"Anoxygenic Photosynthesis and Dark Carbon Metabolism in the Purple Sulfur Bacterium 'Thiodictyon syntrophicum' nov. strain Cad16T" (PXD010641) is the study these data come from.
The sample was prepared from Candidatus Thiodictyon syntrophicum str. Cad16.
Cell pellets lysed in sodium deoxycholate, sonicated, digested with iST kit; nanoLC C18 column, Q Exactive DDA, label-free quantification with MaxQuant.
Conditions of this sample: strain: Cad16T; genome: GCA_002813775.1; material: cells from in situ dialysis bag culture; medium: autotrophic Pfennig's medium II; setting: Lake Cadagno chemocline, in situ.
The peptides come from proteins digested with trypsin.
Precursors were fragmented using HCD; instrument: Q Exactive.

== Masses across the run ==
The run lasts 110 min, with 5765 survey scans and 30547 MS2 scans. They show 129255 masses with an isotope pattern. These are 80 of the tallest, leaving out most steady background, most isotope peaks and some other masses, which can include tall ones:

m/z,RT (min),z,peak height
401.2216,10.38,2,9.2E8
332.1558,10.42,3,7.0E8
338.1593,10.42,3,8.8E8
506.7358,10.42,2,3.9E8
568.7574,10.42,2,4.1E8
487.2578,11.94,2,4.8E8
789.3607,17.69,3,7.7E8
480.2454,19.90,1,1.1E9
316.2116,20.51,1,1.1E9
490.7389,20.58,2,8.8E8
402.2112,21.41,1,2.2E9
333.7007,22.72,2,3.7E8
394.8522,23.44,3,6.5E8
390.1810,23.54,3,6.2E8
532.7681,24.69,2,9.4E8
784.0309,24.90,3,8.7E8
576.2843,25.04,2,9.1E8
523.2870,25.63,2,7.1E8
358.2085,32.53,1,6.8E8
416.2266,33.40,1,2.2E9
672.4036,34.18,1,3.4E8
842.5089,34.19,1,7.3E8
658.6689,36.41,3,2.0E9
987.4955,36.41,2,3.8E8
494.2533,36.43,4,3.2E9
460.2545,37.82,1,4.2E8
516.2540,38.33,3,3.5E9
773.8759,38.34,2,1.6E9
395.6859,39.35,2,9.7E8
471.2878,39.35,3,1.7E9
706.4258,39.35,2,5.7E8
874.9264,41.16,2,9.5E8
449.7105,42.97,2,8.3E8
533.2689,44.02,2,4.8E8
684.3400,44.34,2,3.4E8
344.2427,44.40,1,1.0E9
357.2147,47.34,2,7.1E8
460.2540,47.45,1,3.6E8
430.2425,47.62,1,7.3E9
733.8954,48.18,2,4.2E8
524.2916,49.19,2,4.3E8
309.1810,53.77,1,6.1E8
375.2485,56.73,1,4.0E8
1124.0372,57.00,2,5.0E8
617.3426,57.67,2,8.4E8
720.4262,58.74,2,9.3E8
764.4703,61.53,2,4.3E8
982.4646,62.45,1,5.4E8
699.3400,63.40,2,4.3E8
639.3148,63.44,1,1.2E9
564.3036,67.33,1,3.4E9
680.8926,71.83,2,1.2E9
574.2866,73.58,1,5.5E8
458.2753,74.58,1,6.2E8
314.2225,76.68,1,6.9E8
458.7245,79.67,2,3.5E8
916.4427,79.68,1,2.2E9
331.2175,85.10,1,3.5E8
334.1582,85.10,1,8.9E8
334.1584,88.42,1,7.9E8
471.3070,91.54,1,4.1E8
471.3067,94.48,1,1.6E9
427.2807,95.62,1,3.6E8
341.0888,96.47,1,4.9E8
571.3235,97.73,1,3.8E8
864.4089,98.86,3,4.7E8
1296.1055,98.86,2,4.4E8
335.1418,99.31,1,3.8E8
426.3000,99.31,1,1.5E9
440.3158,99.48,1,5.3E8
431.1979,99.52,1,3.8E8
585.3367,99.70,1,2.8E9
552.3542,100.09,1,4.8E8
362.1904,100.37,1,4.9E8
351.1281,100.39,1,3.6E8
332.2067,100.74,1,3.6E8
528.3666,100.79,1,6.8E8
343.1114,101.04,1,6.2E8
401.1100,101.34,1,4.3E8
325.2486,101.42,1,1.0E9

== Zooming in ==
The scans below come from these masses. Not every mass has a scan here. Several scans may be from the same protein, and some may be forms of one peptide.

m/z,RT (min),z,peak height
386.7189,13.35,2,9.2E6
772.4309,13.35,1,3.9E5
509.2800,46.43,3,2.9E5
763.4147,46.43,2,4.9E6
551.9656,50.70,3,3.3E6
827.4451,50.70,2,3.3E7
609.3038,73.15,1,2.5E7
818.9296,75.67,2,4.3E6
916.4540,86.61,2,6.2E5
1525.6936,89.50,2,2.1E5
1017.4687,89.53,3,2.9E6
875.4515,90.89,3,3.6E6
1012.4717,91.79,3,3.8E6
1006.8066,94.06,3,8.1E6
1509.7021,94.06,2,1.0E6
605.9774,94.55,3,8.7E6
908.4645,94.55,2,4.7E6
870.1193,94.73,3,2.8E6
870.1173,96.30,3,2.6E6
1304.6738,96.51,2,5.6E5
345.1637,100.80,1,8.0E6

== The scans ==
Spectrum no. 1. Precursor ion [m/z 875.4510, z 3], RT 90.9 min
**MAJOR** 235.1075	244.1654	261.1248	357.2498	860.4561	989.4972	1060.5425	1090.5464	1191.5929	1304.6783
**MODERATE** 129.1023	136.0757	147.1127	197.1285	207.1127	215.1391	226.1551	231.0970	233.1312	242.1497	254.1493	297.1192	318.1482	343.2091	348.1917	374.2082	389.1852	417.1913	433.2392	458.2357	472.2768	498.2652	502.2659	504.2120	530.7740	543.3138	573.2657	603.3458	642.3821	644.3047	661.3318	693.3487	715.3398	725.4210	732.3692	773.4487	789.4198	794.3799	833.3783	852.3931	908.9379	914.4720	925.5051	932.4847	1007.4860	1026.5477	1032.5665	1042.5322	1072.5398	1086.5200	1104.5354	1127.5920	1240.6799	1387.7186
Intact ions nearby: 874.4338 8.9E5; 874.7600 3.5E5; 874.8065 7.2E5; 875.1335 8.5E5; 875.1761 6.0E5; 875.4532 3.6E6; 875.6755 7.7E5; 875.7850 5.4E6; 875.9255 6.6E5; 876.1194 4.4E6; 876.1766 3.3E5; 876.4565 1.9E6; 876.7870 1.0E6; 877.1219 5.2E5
Candidates:
1. YALQNAASIAGLM(+15.99)ITTEAM(+15.99)VADLPK (prob. 99%)
Identified fragments: 147.1127 (y1 +K), 244.1654 (y2 +P), 357.2498 (y3 +L), 472.2768 (y4 +D), 543.3138 (y5 +A), 642.3821 (y6 +V), 789.4198 (y7 +M(+15.99)), 860.4561 (y8 +A), 989.4972 (y9 +E), 1090.5464 (y10 +T), 1191.5929 (y11 +T), 1304.6783 (y12 +I), 235.1075 (b2 +YA), 348.1917 (b3 +L), 661.3318 (b6 +QNA), 732.3692 (b7 +A), 932.4847 (b9 +SI), 1060.5425 (b11 +AG), 129.1023 (y1-18), 226.1551 (y2-18), 725.4210 (y7-64), 925.5051 (y9-64), 1026.5477 (y10-64), 1072.5398 (y10-18), 1127.5920 (y11-64), 1240.6799 (y12-64), 1387.7186 (y13-64), 458.2357 (b4-18), 573.2657 (b5-17), 644.3047 (b6-17), 715.3398 (b7-17), 914.4720 (b9-18), 1042.5322 (b11-18), 207.1127 (a2), 197.1285 (int(IT-18)), 215.1391 (int(IT)), 231.0970 (int(TE)), 233.1312 (int(LM(+15.99)-28)), 242.1497 (int(LQ)), 261.1248 (int(LM(+15.99))), 318.1482 (int(GLM(+15.99))), 374.2082 (int(LM(+15.99)I)), 389.1852 (int(AGLM(+15.99))), 136.0757 (Y immonium)
Looks chimeric with: ELDPDNAHLVPYLLGTTGLGINTAK, 3+, precursor 874.80. Ions: 433.2392 (y4), 603.3458 (y6), 773.4487 (y8), 1032.5665 (y11), 1104.5354 (b10)

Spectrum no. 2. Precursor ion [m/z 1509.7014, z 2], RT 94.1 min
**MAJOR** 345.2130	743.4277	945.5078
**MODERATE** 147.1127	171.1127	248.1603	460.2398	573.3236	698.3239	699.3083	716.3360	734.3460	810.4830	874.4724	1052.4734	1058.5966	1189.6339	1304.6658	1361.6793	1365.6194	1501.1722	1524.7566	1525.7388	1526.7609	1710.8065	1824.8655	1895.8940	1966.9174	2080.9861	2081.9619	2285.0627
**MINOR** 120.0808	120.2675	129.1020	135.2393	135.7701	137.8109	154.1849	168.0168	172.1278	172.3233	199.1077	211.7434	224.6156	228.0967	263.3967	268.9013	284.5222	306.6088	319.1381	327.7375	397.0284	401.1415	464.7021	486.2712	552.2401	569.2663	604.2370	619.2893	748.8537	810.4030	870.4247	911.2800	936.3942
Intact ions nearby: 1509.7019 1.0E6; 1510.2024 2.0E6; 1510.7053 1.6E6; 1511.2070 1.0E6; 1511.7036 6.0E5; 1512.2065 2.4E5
Candidates:
1. VASGTGNFGFNAANGEYGDMIAMGILDPTK (prob. 99%)
Identified fragments: 147.1127 (y1 +K), 248.1603 (y2 +T), 345.2130 (y3 +P), 460.2398 (y4 +D), 573.3236 (y5 +L), 743.4277 (y7 +GI), 874.4724 (y8 +M), 945.5078 (y9 +A), 1058.5966 (y10 +I), 1189.6339 (y11 +M), 1304.6658 (y12 +D), 1361.6793 (y13 +G), 1524.7566 (y14 +Y), 1710.8065 (y16 +GE), 1824.8655 (y17 +N), 1895.8940 (y18 +A), 1966.9174 (y19 +A), 2080.9861 (y20 +N), 2285.0627 (y22 +GF), 171.1127 (b2 +VA), 734.3460 (b8), 1052.4734 (b11 +GFN), 1365.6194 (b15), 129.1020 (y1-18), 569.2663 (b7-18), 716.3360 (b8-18), 1501.1722 (p-17^2+), 199.1077 (int(PT)), 319.1381 (int(GNF)), 120.0808 (F immonium)

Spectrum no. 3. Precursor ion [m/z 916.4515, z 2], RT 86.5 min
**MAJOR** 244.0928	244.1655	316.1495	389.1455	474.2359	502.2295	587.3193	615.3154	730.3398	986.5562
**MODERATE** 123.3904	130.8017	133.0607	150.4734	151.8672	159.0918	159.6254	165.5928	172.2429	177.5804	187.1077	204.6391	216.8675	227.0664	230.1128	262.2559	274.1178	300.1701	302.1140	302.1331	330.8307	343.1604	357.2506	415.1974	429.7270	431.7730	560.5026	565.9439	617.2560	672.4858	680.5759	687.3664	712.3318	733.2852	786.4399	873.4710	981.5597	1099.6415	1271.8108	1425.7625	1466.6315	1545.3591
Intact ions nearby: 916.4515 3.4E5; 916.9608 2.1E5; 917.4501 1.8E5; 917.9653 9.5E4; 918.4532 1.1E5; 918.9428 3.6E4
Candidates:
1. DQVENM(+15.99)ILSVAGDSLPK (prob. 90%)
Identified fragments: 244.1655 (y2 +PK), 357.2506 (y3 +L), 687.3664 (y7), 786.4399 (y8 +V), 873.4710 (y9 +S), 986.5562 (y10 +L), 1099.6415 (y11 +I), 244.0928 (b2 +DQ), 343.1604 (b3 +V), 733.2852 (b6 +ENM(+15.99)), 1425.7625 (y14-64), 227.0664 (b2-17), 316.1495 (int(DSL))

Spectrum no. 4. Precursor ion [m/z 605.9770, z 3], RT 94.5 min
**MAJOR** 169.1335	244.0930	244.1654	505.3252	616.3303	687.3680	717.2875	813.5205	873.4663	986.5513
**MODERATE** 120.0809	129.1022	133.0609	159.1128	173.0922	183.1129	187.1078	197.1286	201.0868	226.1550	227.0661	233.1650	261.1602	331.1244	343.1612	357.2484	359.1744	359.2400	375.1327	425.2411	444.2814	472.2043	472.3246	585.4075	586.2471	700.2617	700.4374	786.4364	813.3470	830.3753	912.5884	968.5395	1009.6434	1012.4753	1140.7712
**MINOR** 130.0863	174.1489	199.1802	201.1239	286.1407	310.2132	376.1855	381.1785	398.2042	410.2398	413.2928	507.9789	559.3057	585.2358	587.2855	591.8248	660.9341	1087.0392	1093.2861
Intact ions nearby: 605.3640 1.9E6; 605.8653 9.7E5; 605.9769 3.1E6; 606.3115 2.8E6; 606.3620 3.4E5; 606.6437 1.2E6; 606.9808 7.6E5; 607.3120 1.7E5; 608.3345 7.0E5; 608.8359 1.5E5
Relative to scan 3, this peptide measures about 15.98 Da lighter. Shared peaks include that scan's b2, b3, y2, y3, y7, y8, y9 and y10.
Candidates:
1. DQVENMILSVAGDSLPK (prob. 99%)
Identified fragments: 244.1654 (y2 +PK), 357.2484 (y3 +L), 444.2814 (y4 +S), 559.3057 (y5 +D), 616.3303 (y6 +G), 687.3680 (y7 +A), 786.4364 (y8 +V), 873.4663 (y9 +S), 986.5513 (y10 +L), 244.0930 (b2 +DQ), 343.1612 (b3 +V), 472.2043 (b4 +E), 586.2471 (b5 +N), 717.2875 (b6 +M), 830.3753 (b7 +I), 129.1022 (y1-18), 130.0863 (y1-17), 226.1550 (y2-18), 968.5395 (y10-18), 227.0661 (b2-17), 700.2617 (b6-17), 813.3470 (b7-17), 1012.4753 (b9-18), 159.1128 (int(SV-28)), 183.1129 (int(LS-18)), 187.1078 (int(SV)), 201.1239 (int(LS)), 331.1244 (int(AGDS)), 359.1744 (int(NMI)), 375.1327 (int(ENM))

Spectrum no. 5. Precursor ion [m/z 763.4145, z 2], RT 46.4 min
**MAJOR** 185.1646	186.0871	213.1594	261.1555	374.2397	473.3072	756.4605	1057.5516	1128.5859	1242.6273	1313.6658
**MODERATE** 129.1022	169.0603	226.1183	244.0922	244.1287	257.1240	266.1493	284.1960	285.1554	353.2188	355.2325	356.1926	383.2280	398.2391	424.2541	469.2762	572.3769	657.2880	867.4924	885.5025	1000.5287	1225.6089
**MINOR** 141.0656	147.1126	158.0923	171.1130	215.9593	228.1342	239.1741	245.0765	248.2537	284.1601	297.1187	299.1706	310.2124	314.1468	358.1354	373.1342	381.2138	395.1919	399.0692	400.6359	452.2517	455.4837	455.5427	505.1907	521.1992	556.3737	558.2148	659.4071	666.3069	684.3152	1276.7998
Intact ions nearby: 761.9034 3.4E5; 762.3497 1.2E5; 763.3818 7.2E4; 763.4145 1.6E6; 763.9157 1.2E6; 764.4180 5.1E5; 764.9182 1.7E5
Candidates:
1. IVANAGDEPSVVLNK (prob. 99%)
Identified fragments: 147.1126 (y1 +K), 261.1555 (y2 +N), 374.2397 (y3 +L), 473.3072 (y4 +V), 572.3769 (y5 +V), 659.4071 (y6 +S), 756.4605 (y7 +P), 885.5025 (y8 +E), 1000.5287 (y9 +D), 1057.5516 (y10 +G), 1128.5859 (y11 +A), 1242.6273 (y12 +N), 1313.6658 (y13 +A), 213.1594 (b2 +IV), 284.1960 (b3 +A), 398.2391 (b4 +N), 469.2762 (b5 +A), 129.1022 (y1-18), 244.1287 (y2-17), 867.4924 (y8-18), 1225.6089 (y12-17), 381.2138 (b4-17), 452.2517 (b5-17), 185.1646 (a2), 158.0923 (int(AN-28)), 171.1130 (int(VA)), 186.0871 (int(AN)), 228.1342 (int(LN)), 244.0922 (int(AGD)), 245.0765 (int(DE)), 257.1240 (int(ANA)), 266.1493 (int(PSV-18)), 284.1601 (int(PSV)), 285.1554 (int(VAN)), 314.1468 (int(ANAG)), 356.1926 (int(VANA)), 358.1354 (int(NAGD)), 373.1342 (int(AGDE)), 383.2280 (int(PSVV))

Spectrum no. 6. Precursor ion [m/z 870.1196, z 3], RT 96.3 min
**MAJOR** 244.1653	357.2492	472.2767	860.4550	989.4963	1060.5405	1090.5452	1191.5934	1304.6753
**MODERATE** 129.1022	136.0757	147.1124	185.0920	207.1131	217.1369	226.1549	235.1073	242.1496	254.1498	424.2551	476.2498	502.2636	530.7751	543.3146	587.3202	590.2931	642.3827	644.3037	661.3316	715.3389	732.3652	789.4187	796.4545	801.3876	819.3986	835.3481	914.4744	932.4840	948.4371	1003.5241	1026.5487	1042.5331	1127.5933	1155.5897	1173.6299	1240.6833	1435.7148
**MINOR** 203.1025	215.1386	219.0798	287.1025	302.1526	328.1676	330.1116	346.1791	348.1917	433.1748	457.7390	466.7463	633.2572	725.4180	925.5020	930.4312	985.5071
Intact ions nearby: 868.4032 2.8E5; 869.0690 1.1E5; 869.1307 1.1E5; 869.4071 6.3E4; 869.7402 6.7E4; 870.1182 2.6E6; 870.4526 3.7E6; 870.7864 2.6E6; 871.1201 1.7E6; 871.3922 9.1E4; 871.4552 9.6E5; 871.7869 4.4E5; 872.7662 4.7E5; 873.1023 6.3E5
Against scan 1, the neutral mass is about 15.99 Da lighter. Recurring here: scan 1's y4, y5, y6, y7, y8, y9, y10 and y11.
Candidates:
1. YALQNAASIAGLMITTEAM(+15.99)VADLPK (prob. 99%)
Identified fragments: 147.1124 (y1 +K), 244.1653 (y2 +P), 357.2492 (y3 +L), 472.2767 (y4 +D), 543.3146 (y5 +A), 642.3827 (y6 +V), 789.4187 (y7 +M(+15.99)), 860.4550 (y8 +A), 989.4963 (y9 +E), 1090.5452 (y10 +T), 1191.5934 (y11 +T), 1435.7148 (y13 +MI), 235.1073 (b2 +YA), 348.1917 (b3 +L), 476.2498 (b4 +Q), 590.2931 (b5 +N), 661.3316 (b6 +A), 732.3652 (b7 +A), 819.3986 (b8 +S), 932.4840 (b9 +I), 1003.5241 (b10 +A), 1060.5405 (b11 +G), 1173.6299 (b12 +L), 1304.6753 (b13 +M), 129.1022 (y1-18), 226.1549 (y2-18), 725.4180 (y7-64), 796.4545 (y8-64), 925.5020 (y9-64), 1026.5487 (y10-64), 1127.5933 (y11-64), 1240.6833 (y12-64), 644.3037 (b6-17), 715.3389 (b7-17), 801.3876 (b8-18), 914.4744 (b9-18), 985.5071 (b10-18), 1042.5331 (b11-18), 207.1131 (a2), 185.0920 (int(TT-18)), 203.1025 (int(TT)), 215.1386 (int(IT)), 219.0798 (int(AM(+15.99))), 242.1496 (int(LQ)), 302.1526 (int(GLM)), 328.1676 (int(MIT-18)), 346.1791 (int(MIT)), 433.1748 (int(M(+15.99)VAD)), 136.0757 (Y immonium)

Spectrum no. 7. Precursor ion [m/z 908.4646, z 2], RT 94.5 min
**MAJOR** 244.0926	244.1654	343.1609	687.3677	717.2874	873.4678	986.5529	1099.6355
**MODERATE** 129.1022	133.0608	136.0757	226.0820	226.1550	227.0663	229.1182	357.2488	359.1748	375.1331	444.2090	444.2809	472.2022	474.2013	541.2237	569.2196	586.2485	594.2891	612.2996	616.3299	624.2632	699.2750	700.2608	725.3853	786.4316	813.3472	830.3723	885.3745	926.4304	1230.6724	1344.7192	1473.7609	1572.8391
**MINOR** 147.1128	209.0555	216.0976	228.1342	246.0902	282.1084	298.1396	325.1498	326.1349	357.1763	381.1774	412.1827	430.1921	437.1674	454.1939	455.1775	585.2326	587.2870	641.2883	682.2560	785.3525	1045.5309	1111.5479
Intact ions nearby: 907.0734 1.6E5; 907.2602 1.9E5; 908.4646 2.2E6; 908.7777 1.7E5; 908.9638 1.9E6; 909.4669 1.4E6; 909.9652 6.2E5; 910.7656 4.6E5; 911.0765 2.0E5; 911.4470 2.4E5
The same neutral mass as scan 4, in a different charge state and at about the same time. Shared peaks include scan 4's y2, y3, y4, y6, y7, y8, y9 and y10.
Candidates:
1. DQVENMILSVAGDSLPK (prob. 99%)
Identified fragments: 147.1128 (y1 +K), 244.1654 (y2 +P), 357.2488 (y3 +L), 444.2809 (y4 +S), 616.3299 (y6 +GD), 687.3677 (y7 +A), 786.4316 (y8 +V), 873.4678 (y9 +S), 986.5529 (y10 +L), 1099.6355 (y11 +I), 1230.6724 (y12 +M), 1344.7192 (y13 +N), 1473.7609 (y14 +E), 1572.8391 (y15 +V), 244.0926 (b2 +DQ), 343.1609 (b3 +V), 472.2022 (b4 +E), 586.2485 (b5 +N), 717.2874 (b6 +M), 830.3723 (b7 +I), 129.1022 (y1-18), 226.1550 (y2-18), 226.0820 (b2-18), 227.0663 (b2-17), 325.1498 (b3-18), 326.1349 (b3-17), 454.1939 (b4-18), 455.1775 (b4-17), 569.2196 (b5-17), 699.2750 (b6-18), 700.2608 (b6-17), 813.3472 (b7-17), 926.4304 (b8-17), 1111.5479 (b10-18), 216.0976 (a2), 444.2090 (a4), 228.1342 (int(QV)), 229.1182 (int(VE)), 246.0902 (int(NM)), 357.1763 (int(QVE)), 359.1748 (int(NMI)), 375.1331 (int(ENM)), 474.2013 (int(VENM))

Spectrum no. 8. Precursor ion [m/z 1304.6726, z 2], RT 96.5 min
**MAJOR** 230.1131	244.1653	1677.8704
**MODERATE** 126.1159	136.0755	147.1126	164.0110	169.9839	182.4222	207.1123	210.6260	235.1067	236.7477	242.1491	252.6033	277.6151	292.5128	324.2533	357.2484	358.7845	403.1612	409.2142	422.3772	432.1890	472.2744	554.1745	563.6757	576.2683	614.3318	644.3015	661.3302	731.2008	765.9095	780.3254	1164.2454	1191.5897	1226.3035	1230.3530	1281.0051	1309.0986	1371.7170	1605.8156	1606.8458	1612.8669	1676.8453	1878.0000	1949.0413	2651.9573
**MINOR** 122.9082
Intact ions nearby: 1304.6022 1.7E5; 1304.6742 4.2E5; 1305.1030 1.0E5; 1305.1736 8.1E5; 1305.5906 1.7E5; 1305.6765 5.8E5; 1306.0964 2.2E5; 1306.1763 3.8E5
Same neutral mass as scan 6, in a different charge state and at about the same time. The peaks in common include scan 6's b2, b6, y1, y2, y3, y4 and y11.
Candidates:
1. YALQNAASIAGLMITTEAM(+15.99)VADLPK (prob. 90%)
Identified fragments: 147.1126 (y1 +K), 244.1653 (y2 +P), 357.2484 (y3 +L), 472.2744 (y4 +D), 1191.5897 (y11), 1605.8156 (y15), 1676.8453 (y16 +A), 235.1067 (b2 +YA), 661.3302 (b6), 1371.7170 (y13-64), 644.3015 (b6-17), 207.1123 (a2), 230.1131 (int(AAS)), 242.1491 (int(IAG)), 136.0755 (Y immonium)

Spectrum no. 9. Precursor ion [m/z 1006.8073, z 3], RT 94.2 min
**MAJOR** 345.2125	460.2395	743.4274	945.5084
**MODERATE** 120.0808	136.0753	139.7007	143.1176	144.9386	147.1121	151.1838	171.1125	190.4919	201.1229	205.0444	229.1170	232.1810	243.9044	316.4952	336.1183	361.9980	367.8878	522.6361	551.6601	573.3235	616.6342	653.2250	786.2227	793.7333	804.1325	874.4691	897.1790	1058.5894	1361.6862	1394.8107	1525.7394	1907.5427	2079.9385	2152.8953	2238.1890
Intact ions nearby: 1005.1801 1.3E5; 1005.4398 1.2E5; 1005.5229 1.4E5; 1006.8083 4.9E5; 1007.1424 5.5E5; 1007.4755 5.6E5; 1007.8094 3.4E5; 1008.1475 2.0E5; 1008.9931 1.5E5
The same neutral mass as scan 2, in a different charge state and at about the same time. Recurring here: scan 2's y3, y4, y5, y7, y8, y9, y10 and y13.
Candidates:
1. VASGTGNFGFNAANGEYGDMIAMGILDPTK (prob. 90%)
Identified fragments: 147.1121 (y1 +K), 345.2125 (y3 +PT), 460.2395 (y4 +D), 573.3235 (y5 +L), 743.4274 (y7 +GI), 874.4691 (y8 +M), 945.5084 (y9 +A), 1058.5894 (y10 +I), 1361.6862 (y13 +GDM), 171.1125 (b2 +VA), 143.1176 (a2), 201.1229 (int(LD-28)), 229.1170 (int(LD)), 336.1183 (int(YGD)), 120.0808 (F immonium), 136.0753 (Y immonium)

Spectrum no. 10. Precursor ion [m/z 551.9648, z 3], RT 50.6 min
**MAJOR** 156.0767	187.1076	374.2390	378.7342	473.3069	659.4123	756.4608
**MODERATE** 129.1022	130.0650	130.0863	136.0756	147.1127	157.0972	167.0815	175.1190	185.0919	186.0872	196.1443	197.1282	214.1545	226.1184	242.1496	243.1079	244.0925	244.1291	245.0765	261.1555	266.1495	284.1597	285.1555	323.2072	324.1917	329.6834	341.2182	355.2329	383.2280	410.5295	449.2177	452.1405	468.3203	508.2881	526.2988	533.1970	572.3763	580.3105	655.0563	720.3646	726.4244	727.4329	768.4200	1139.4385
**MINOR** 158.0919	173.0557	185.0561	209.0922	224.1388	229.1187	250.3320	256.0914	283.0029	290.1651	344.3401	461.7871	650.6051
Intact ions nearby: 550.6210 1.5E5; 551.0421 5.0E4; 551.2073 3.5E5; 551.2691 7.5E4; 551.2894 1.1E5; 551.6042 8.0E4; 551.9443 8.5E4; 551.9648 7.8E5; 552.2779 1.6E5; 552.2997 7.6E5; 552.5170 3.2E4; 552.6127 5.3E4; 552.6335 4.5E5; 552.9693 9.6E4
Relative to scan 5, this peptide measures about 128.06 Da heavier. Recurring here: that scan's y1, y2, y3, y4, y5, y6 and y7. Shifted by that mass: that scan's b2 to 341.2182 (b3 here), b4 to 526.2988 (b5 here).
Candidates:
1. QIVANAGDEPSVVLNK (prob. 99%)
Identified fragments: 147.1127 (y1 +K), 261.1555 (y2 +N), 374.2390 (y3 +L), 473.3069 (y4 +V), 572.3763 (y5 +V), 659.4123 (y6 +S), 756.4608 (y7 +P), 378.7342 (y7^2+), 242.1496 (b2 +QI), 341.2182 (b3 +V), 526.2988 (b5 +AN), 129.1022 (y1-18), 130.0863 (y1-17), 244.1291 (y2-17), 224.1388 (b2-18), 323.2072 (b3-18), 324.1917 (b3-17), 508.2881 (b5-18), 580.3105 (b6-17), 214.1545 (a2), 157.0972 (int(PS-28)), 158.0919 (int(AN-28)), 167.0815 (int(PS-18)), 173.0557 (int(GD)), 185.0919 (int(PS)), 186.0872 (int(AN)), 187.1076 (int(SV)), 243.1079 (int(NAG)), 244.0925 (int(AGD)), 245.0765 (int(DE)), 266.1495 (int(PSV-18)), 284.1597 (int(PSV)), 285.1555 (int(VAN)), 383.2280 (int(PSVV))

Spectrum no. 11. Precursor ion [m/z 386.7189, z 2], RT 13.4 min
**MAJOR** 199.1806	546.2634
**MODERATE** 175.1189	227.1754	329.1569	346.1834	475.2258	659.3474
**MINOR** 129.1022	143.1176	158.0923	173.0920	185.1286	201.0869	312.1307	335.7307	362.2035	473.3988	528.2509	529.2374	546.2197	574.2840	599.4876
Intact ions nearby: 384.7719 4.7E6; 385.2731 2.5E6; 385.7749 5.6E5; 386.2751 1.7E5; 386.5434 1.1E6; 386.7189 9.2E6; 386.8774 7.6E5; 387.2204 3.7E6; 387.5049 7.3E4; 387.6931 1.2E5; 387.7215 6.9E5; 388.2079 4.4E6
Candidates:
1. LLAENGR (prob. 99%)
Identified fragments: 175.1189 (y1 +R), 346.1834 (y3 +NG), 475.2258 (y4 +E), 546.2634 (y5 +A), 659.3474 (y6 +L), 227.1754 (b2 +LL), 158.0923 (y1-17), 329.1569 (y3-17), 528.2509 (y5-18), 529.2374 (y5-17), 199.1806 (a2), 173.0920 (int(AE-28)), 185.1286 (int(LA)), 201.0869 (int(AE))

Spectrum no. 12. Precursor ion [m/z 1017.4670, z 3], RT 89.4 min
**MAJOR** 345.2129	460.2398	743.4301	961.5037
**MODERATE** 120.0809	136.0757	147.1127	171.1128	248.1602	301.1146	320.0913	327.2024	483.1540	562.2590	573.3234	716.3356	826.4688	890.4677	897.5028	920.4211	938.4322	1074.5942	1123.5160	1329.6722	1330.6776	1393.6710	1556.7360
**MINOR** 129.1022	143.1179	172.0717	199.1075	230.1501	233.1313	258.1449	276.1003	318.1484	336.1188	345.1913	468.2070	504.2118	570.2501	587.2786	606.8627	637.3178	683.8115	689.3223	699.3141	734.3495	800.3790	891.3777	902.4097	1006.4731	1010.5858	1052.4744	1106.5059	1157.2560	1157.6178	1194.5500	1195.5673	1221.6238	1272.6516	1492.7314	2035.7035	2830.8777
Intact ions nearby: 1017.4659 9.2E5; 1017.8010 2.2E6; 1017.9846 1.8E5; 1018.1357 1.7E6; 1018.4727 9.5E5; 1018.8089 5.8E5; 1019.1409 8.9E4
Relative to scan 9, the neutral mass is about 31.98 Da heavier. The peaks in common include scan 9's b2, y1, y3, y4, y5 and y7. Moved by the same mass: scan 9's y13 to 1393.6710.
Candidates:
1. VASGTGNFGFNAANGEYGDM(+15.99)IAM(+15.99)GILDPTK (prob. 99%)
Identified fragments: 147.1127 (y1 +K), 248.1602 (y2 +T), 345.2129 (y3 +P), 460.2398 (y4 +D), 573.3234 (y5 +L), 743.4301 (y7 +GI), 890.4677 (y8 +M(+15.99)), 961.5037 (y9 +A), 1074.5942 (y10 +I), 1221.6238 (y11 +M(+15.99)), 1393.6710 (y13 +GD), 1556.7360 (y14 +Y), 171.1128 (b2 +VA), 258.1449 (b3 +S), 587.2786 (b7), 734.3495 (b8 +F), 938.4322 (b10 +GF), 1052.4744 (b11 +N), 1123.5160 (b12 +A), 1194.5500 (b13 +A), 129.1022 (y1-18), 327.2024 (y3-18), 826.4688 (y8-64), 897.5028 (y9-64), 1010.5858 (y10-64), 1157.6178 (y11-64), 1272.6516 (y12-64), 1329.6722 (y13-64), 1492.7314 (y14-64), 570.2501 (b7-17), 716.3356 (b8-18), 920.4211 (b10-18), 143.1179 (a2), 230.1501 (a3), 172.0717 (int(GN)), 199.1075 (int(PT)), 276.1003 (int(AM(+15.99)G)), 301.1146 (int(NGE)), 318.1484 (int(M(+15.99)GI)), 320.0913 (int(GDM(+15.99))), 336.1188 (int(YGD)), 483.1540 (int(YGDM(+15.99))), 120.0809 (F immonium), 136.0757 (Y immonium), 1330.6776 (y13-64 13C)

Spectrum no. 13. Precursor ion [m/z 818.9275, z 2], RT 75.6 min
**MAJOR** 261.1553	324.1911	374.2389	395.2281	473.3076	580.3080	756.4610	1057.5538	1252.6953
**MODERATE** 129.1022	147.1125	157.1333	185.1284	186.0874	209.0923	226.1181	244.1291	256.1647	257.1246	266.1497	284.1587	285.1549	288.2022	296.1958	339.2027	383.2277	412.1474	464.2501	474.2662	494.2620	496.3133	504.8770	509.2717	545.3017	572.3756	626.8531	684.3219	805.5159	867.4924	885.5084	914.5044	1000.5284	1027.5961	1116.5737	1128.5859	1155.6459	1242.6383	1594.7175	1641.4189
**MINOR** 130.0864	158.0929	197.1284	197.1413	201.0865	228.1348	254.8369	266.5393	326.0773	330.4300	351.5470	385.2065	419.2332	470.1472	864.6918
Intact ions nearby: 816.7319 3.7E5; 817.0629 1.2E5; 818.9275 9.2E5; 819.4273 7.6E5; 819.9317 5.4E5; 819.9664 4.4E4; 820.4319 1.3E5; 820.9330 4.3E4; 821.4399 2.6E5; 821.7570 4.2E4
Relative to scan 10, this peptide measures about 17.03 Da lighter. The peaks in common include that scan's y1, y2, y3, y4, y5 and y7. Shifted by that mass: scan 10's b3 to 324.1911, b5 to 509.2717.
Candidates:
1. (-17.03)-QIVANAGDEPSVVLNK (prob. 99%)
Identified fragments: 147.1125 (y1 +K), 261.1553 (y2 +N), 374.2389 (y3 +L), 473.3076 (y4 +V), 572.3756 (y5 +V), 756.4610 (y7 +PS), 885.5084 (y8 +E), 1000.5284 (y9 +D), 1057.5538 (y10 +G), 1128.5859 (y11 +A), 1242.6383 (y12 +N), 324.1911 (b3 +(-17.03)-QIV), 395.2281 (b4 +A), 509.2717 (b5 +N), 580.3080 (b6 +A), 129.1022 (y1-18), 130.0864 (y1-17), 244.1291 (y2-17), 867.4924 (y8-18), 197.1284 (a2), 296.1958 (a3), 158.0929 (int(AN-28)), 186.0874 (int(AN)), 228.1348 (int(LN)), 257.1246 (int(ANA)), 266.1497 (int(PSV-18)), 284.1587 (int(PSV)), 285.1549 (int(VAN)), 383.2277 (int(PSVV)), 496.3133 (int(PSVVL))

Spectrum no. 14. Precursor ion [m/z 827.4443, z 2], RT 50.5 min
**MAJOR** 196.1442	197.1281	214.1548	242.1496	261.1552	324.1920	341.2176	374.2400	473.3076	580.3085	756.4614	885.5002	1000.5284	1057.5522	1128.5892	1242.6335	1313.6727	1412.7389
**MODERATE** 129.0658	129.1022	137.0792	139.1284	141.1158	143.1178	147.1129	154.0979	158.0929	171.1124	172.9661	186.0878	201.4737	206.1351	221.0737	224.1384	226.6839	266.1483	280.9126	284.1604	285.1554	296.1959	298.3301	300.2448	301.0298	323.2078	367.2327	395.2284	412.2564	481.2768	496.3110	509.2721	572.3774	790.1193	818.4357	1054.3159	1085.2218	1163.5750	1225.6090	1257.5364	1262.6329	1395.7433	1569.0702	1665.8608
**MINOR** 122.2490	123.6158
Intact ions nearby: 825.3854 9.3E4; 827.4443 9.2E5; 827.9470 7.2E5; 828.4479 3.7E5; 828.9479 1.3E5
The same neutral mass as scan 10, at another charge and at about the same time. Recurring here: scan 10's b2, b3, y1, y2, y3, y4, y5 and y7.
Candidates:
1. QIVANAGDEPSVVLNK (prob. 99%)
Identified fragments: 147.1129 (y1 +K), 261.1552 (y2 +N), 374.2400 (y3 +L), 473.3076 (y4 +V), 572.3774 (y5 +V), 756.4614 (y7 +PS), 885.5002 (y8 +E), 1000.5284 (y9 +D), 1057.5522 (y10 +G), 1128.5892 (y11 +A), 1242.6335 (y12 +N), 1313.6727 (y13 +A), 1412.7389 (y14 +V), 242.1496 (b2 +QI), 341.2176 (b3 +V), 412.2564 (b4 +A), 129.1022 (y1-18), 1225.6090 (y12-17), 224.1384 (b2-18), 323.2078 (b3-18), 324.1920 (b3-17), 395.2284 (b4-17), 509.2721 (b5-17), 580.3085 (b6-17), 1163.5750 (b12-18), 1262.6329 (b13-18), 214.1548 (a2), 818.4357 (p-18^2+), 129.0658 (int(AG)), 143.1178 (int(VA-28)), 158.0929 (int(AN-28)), 171.1124 (int(VA)), 186.0878 (int(AN)), 266.1483 (int(PSV-18)), 284.1604 (int(PSV)), 285.1554 (int(VAN)), 496.3110 (int(PSVVL))

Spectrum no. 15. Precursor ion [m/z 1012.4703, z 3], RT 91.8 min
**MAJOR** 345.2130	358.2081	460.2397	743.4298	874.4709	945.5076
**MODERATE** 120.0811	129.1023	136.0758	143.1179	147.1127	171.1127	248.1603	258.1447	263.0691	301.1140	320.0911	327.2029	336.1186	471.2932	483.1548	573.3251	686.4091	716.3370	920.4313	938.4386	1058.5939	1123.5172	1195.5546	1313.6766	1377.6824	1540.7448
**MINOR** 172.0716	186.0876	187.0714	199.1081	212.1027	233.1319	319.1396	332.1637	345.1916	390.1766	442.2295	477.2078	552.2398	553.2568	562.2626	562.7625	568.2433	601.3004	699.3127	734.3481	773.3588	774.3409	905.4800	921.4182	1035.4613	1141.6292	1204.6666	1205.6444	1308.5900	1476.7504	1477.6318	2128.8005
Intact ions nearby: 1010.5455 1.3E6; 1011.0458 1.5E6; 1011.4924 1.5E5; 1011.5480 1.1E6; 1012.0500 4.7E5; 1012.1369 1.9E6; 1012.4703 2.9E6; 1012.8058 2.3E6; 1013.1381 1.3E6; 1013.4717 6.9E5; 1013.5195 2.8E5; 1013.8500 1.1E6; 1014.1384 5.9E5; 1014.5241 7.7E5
Candidates:
1. VASGTGNFGFNAANGEYGDM(+15.99)IAMGILDPTK via the M+1 peak (prob. 90%)
2. VASGTGNFGFNAAN(+0.98)GEYGDM(+15.99)IAMGILDPTK (prob. 5%)
Identified fragments (best match): 147.1127 (y1 +K), 248.1603 (y2 +T), 345.2130 (y3 +P), 460.2397 (y4 +D), 573.3251 (y5 +L), 686.4091 (y6 +I), 743.4298 (y7 +G), 874.4709 (y8 +M), 945.5076 (y9 +A), 1058.5939 (y10 +I), 1377.6824 (y13 +GDM(+15.99)), 1540.7448 (y14 +Y), 171.1127 (b2 +VA), 258.1447 (b3 +S), 734.3481 (b8), 938.4386 (b10 +GF), 1123.5172 (b12 +NA), 1308.5900 (b14 +AN), 129.1023 (y1-18), 327.2029 (y3-18), 442.2295 (y4-18), 1141.6292 (y11-64), 1313.6766 (y13-64), 1476.7504 (y14-64), 716.3370 (b8-18), 773.3588 (b9-18), 774.3409 (b9-17), 920.4313 (b10-18), 921.4182 (b10-17), 1035.4613 (b11-17), 1477.6318 (b16-17), 143.1179 (a2), 172.0716 (int(GN)), 186.0876 (int(NA)), 187.0714 (int(GE)), 199.1081 (int(PT)), 263.0691 (int(DM(+15.99))), 301.1140 (int(NGE)), 319.1396 (int(GNF)), 320.0911 (int(GDM(+15.99))), 332.1637 (int(M(+15.99)IA)), 336.1186 (int(YGD)), 390.1766 (int(GFNA)), 483.1548 (int(YGDM(+15.99))), 120.0811 (F immonium), 136.0758 (Y immonium)

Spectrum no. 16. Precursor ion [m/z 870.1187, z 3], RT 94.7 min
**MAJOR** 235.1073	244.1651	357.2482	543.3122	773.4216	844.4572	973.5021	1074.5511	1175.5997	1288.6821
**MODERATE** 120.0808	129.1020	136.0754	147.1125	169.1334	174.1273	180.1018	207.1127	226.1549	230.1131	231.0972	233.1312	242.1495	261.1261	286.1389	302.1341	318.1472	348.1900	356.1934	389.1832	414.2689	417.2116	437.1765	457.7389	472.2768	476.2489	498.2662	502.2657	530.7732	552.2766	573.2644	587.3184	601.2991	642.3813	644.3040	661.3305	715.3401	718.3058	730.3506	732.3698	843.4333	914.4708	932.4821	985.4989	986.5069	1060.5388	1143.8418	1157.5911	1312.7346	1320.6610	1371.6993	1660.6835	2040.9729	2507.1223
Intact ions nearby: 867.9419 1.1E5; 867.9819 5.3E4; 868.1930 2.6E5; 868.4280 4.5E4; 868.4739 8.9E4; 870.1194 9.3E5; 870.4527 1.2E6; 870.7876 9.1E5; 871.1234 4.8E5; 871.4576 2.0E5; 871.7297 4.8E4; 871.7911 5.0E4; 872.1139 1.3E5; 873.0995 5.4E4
The same precursor as scan 6, but 2 min earlier. A modification may sit on another residue here, which would move the fragments between the two sites. Shared peaks include scan 6's b9, b11, y1, y2, y3, y4, y5 and y6.
Candidates:
1. YALQNAASIAGLM(+15.99)ITTEAMVADLPK (prob. 99%)
Identified fragments: 147.1125 (y1 +K), 244.1651 (y2 +P), 357.2482 (y3 +L), 472.2768 (y4 +D), 543.3122 (y5 +A), 642.3813 (y6 +V), 773.4216 (y7 +M), 844.4572 (y8 +A), 973.5021 (y9 +E), 1074.5511 (y10 +T), 1175.5997 (y11 +T), 1288.6821 (y12 +I), 235.1073 (b2 +YA), 348.1900 (b3 +L), 476.2489 (b4 +Q), 661.3305 (b6 +NA), 732.3698 (b7 +A), 932.4821 (b9 +SI), 1060.5388 (b11 +AG), 1320.6610 (b13 +LM(+15.99)), 129.1020 (y1-18), 226.1549 (y2-18), 1157.5911 (y11-18), 573.2644 (b5-17), 644.3040 (b6-17), 715.3401 (b7-17), 914.4708 (b9-18), 985.4989 (b10-18), 207.1127 (a2), 230.1131 (int(AAS)), 231.0972 (int(TE)), 233.1312 (int(LM(+15.99)-28)), 242.1495 (int(LQ)), 261.1261 (int(LM(+15.99))), 286.1389 (int(VAD)), 302.1341 (int(TEA)), 318.1472 (int(GLM(+15.99))), 356.1934 (int(LQN)), 389.1832 (int(AGLM(+15.99))), 136.0754 (Y immonium), 986.5069 (b10-18 13C)

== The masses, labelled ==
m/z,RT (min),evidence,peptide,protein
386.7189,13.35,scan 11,LLAENGR,atpH
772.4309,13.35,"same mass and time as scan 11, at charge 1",LLAENGR,atpH
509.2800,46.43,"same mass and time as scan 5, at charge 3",IVANAGDEPSVVLNK,groEL
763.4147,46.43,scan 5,IVANAGDEPSVVLNK,groEL
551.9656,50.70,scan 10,QIVANAGDEPSVVLNK,groEL
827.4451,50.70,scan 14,QIVANAGDEPSVVLNK,groEL
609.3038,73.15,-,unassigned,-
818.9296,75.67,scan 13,(-17.03)-QIVANAGDEPSVVLNK,groEL
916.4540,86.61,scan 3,DQVENM(+15.99)ILSVAGDSLPK,atpH
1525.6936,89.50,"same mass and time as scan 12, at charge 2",VASGTGNFGFNAANGEYGDM(+15.99)IAM(+15.99)GILDPTK,groEL
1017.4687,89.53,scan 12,VASGTGNFGFNAANGEYGDM(+15.99)IAM(+15.99)GILDPTK,groEL
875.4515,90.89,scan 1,YALQNAASIAGLM(+15.99)ITTEAM(+15.99)VADLPK,groEL
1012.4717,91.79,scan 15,VASGTGNFGFNAANGEYGDM(+15.99)IAMGILDPTK via the M+1 peak,groEL
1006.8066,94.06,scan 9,VASGTGNFGFNAANGEYGDMIAMGILDPTK,groEL
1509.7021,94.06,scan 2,VASGTGNFGFNAANGEYGDMIAMGILDPTK,groEL
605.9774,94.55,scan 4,DQVENMILSVAGDSLPK,atpH
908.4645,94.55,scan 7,DQVENMILSVAGDSLPK,atpH
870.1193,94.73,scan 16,YALQNAASIAGLM(+15.99)ITTEAMVADLPK,groEL
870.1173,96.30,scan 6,YALQNAASIAGLMITTEAM(+15.99)VADLPK,groEL
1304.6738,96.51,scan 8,YALQNAASIAGLMITTEAM(+15.99)VADLPK,groEL
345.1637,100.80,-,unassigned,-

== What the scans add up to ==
- Scans 1, 2, 5, 6, 8, 9, 10, 12, 13, 14, 15 and 16: 4 peptides of Chaperonin GroEL (groEL, A0A2K8UEQ2, Candidatus Thiodictyon). These scans cover residues 453-498 and 502-526 of its 553 residues.
- Scans 3, 4, 7 and 11: 2 peptides of ATP synthase subunit delta (atpH, A0A2K8UG71, Candidatus Thiodictyon). These scans cover residues 57-73 and 81-87 of its 179 residues.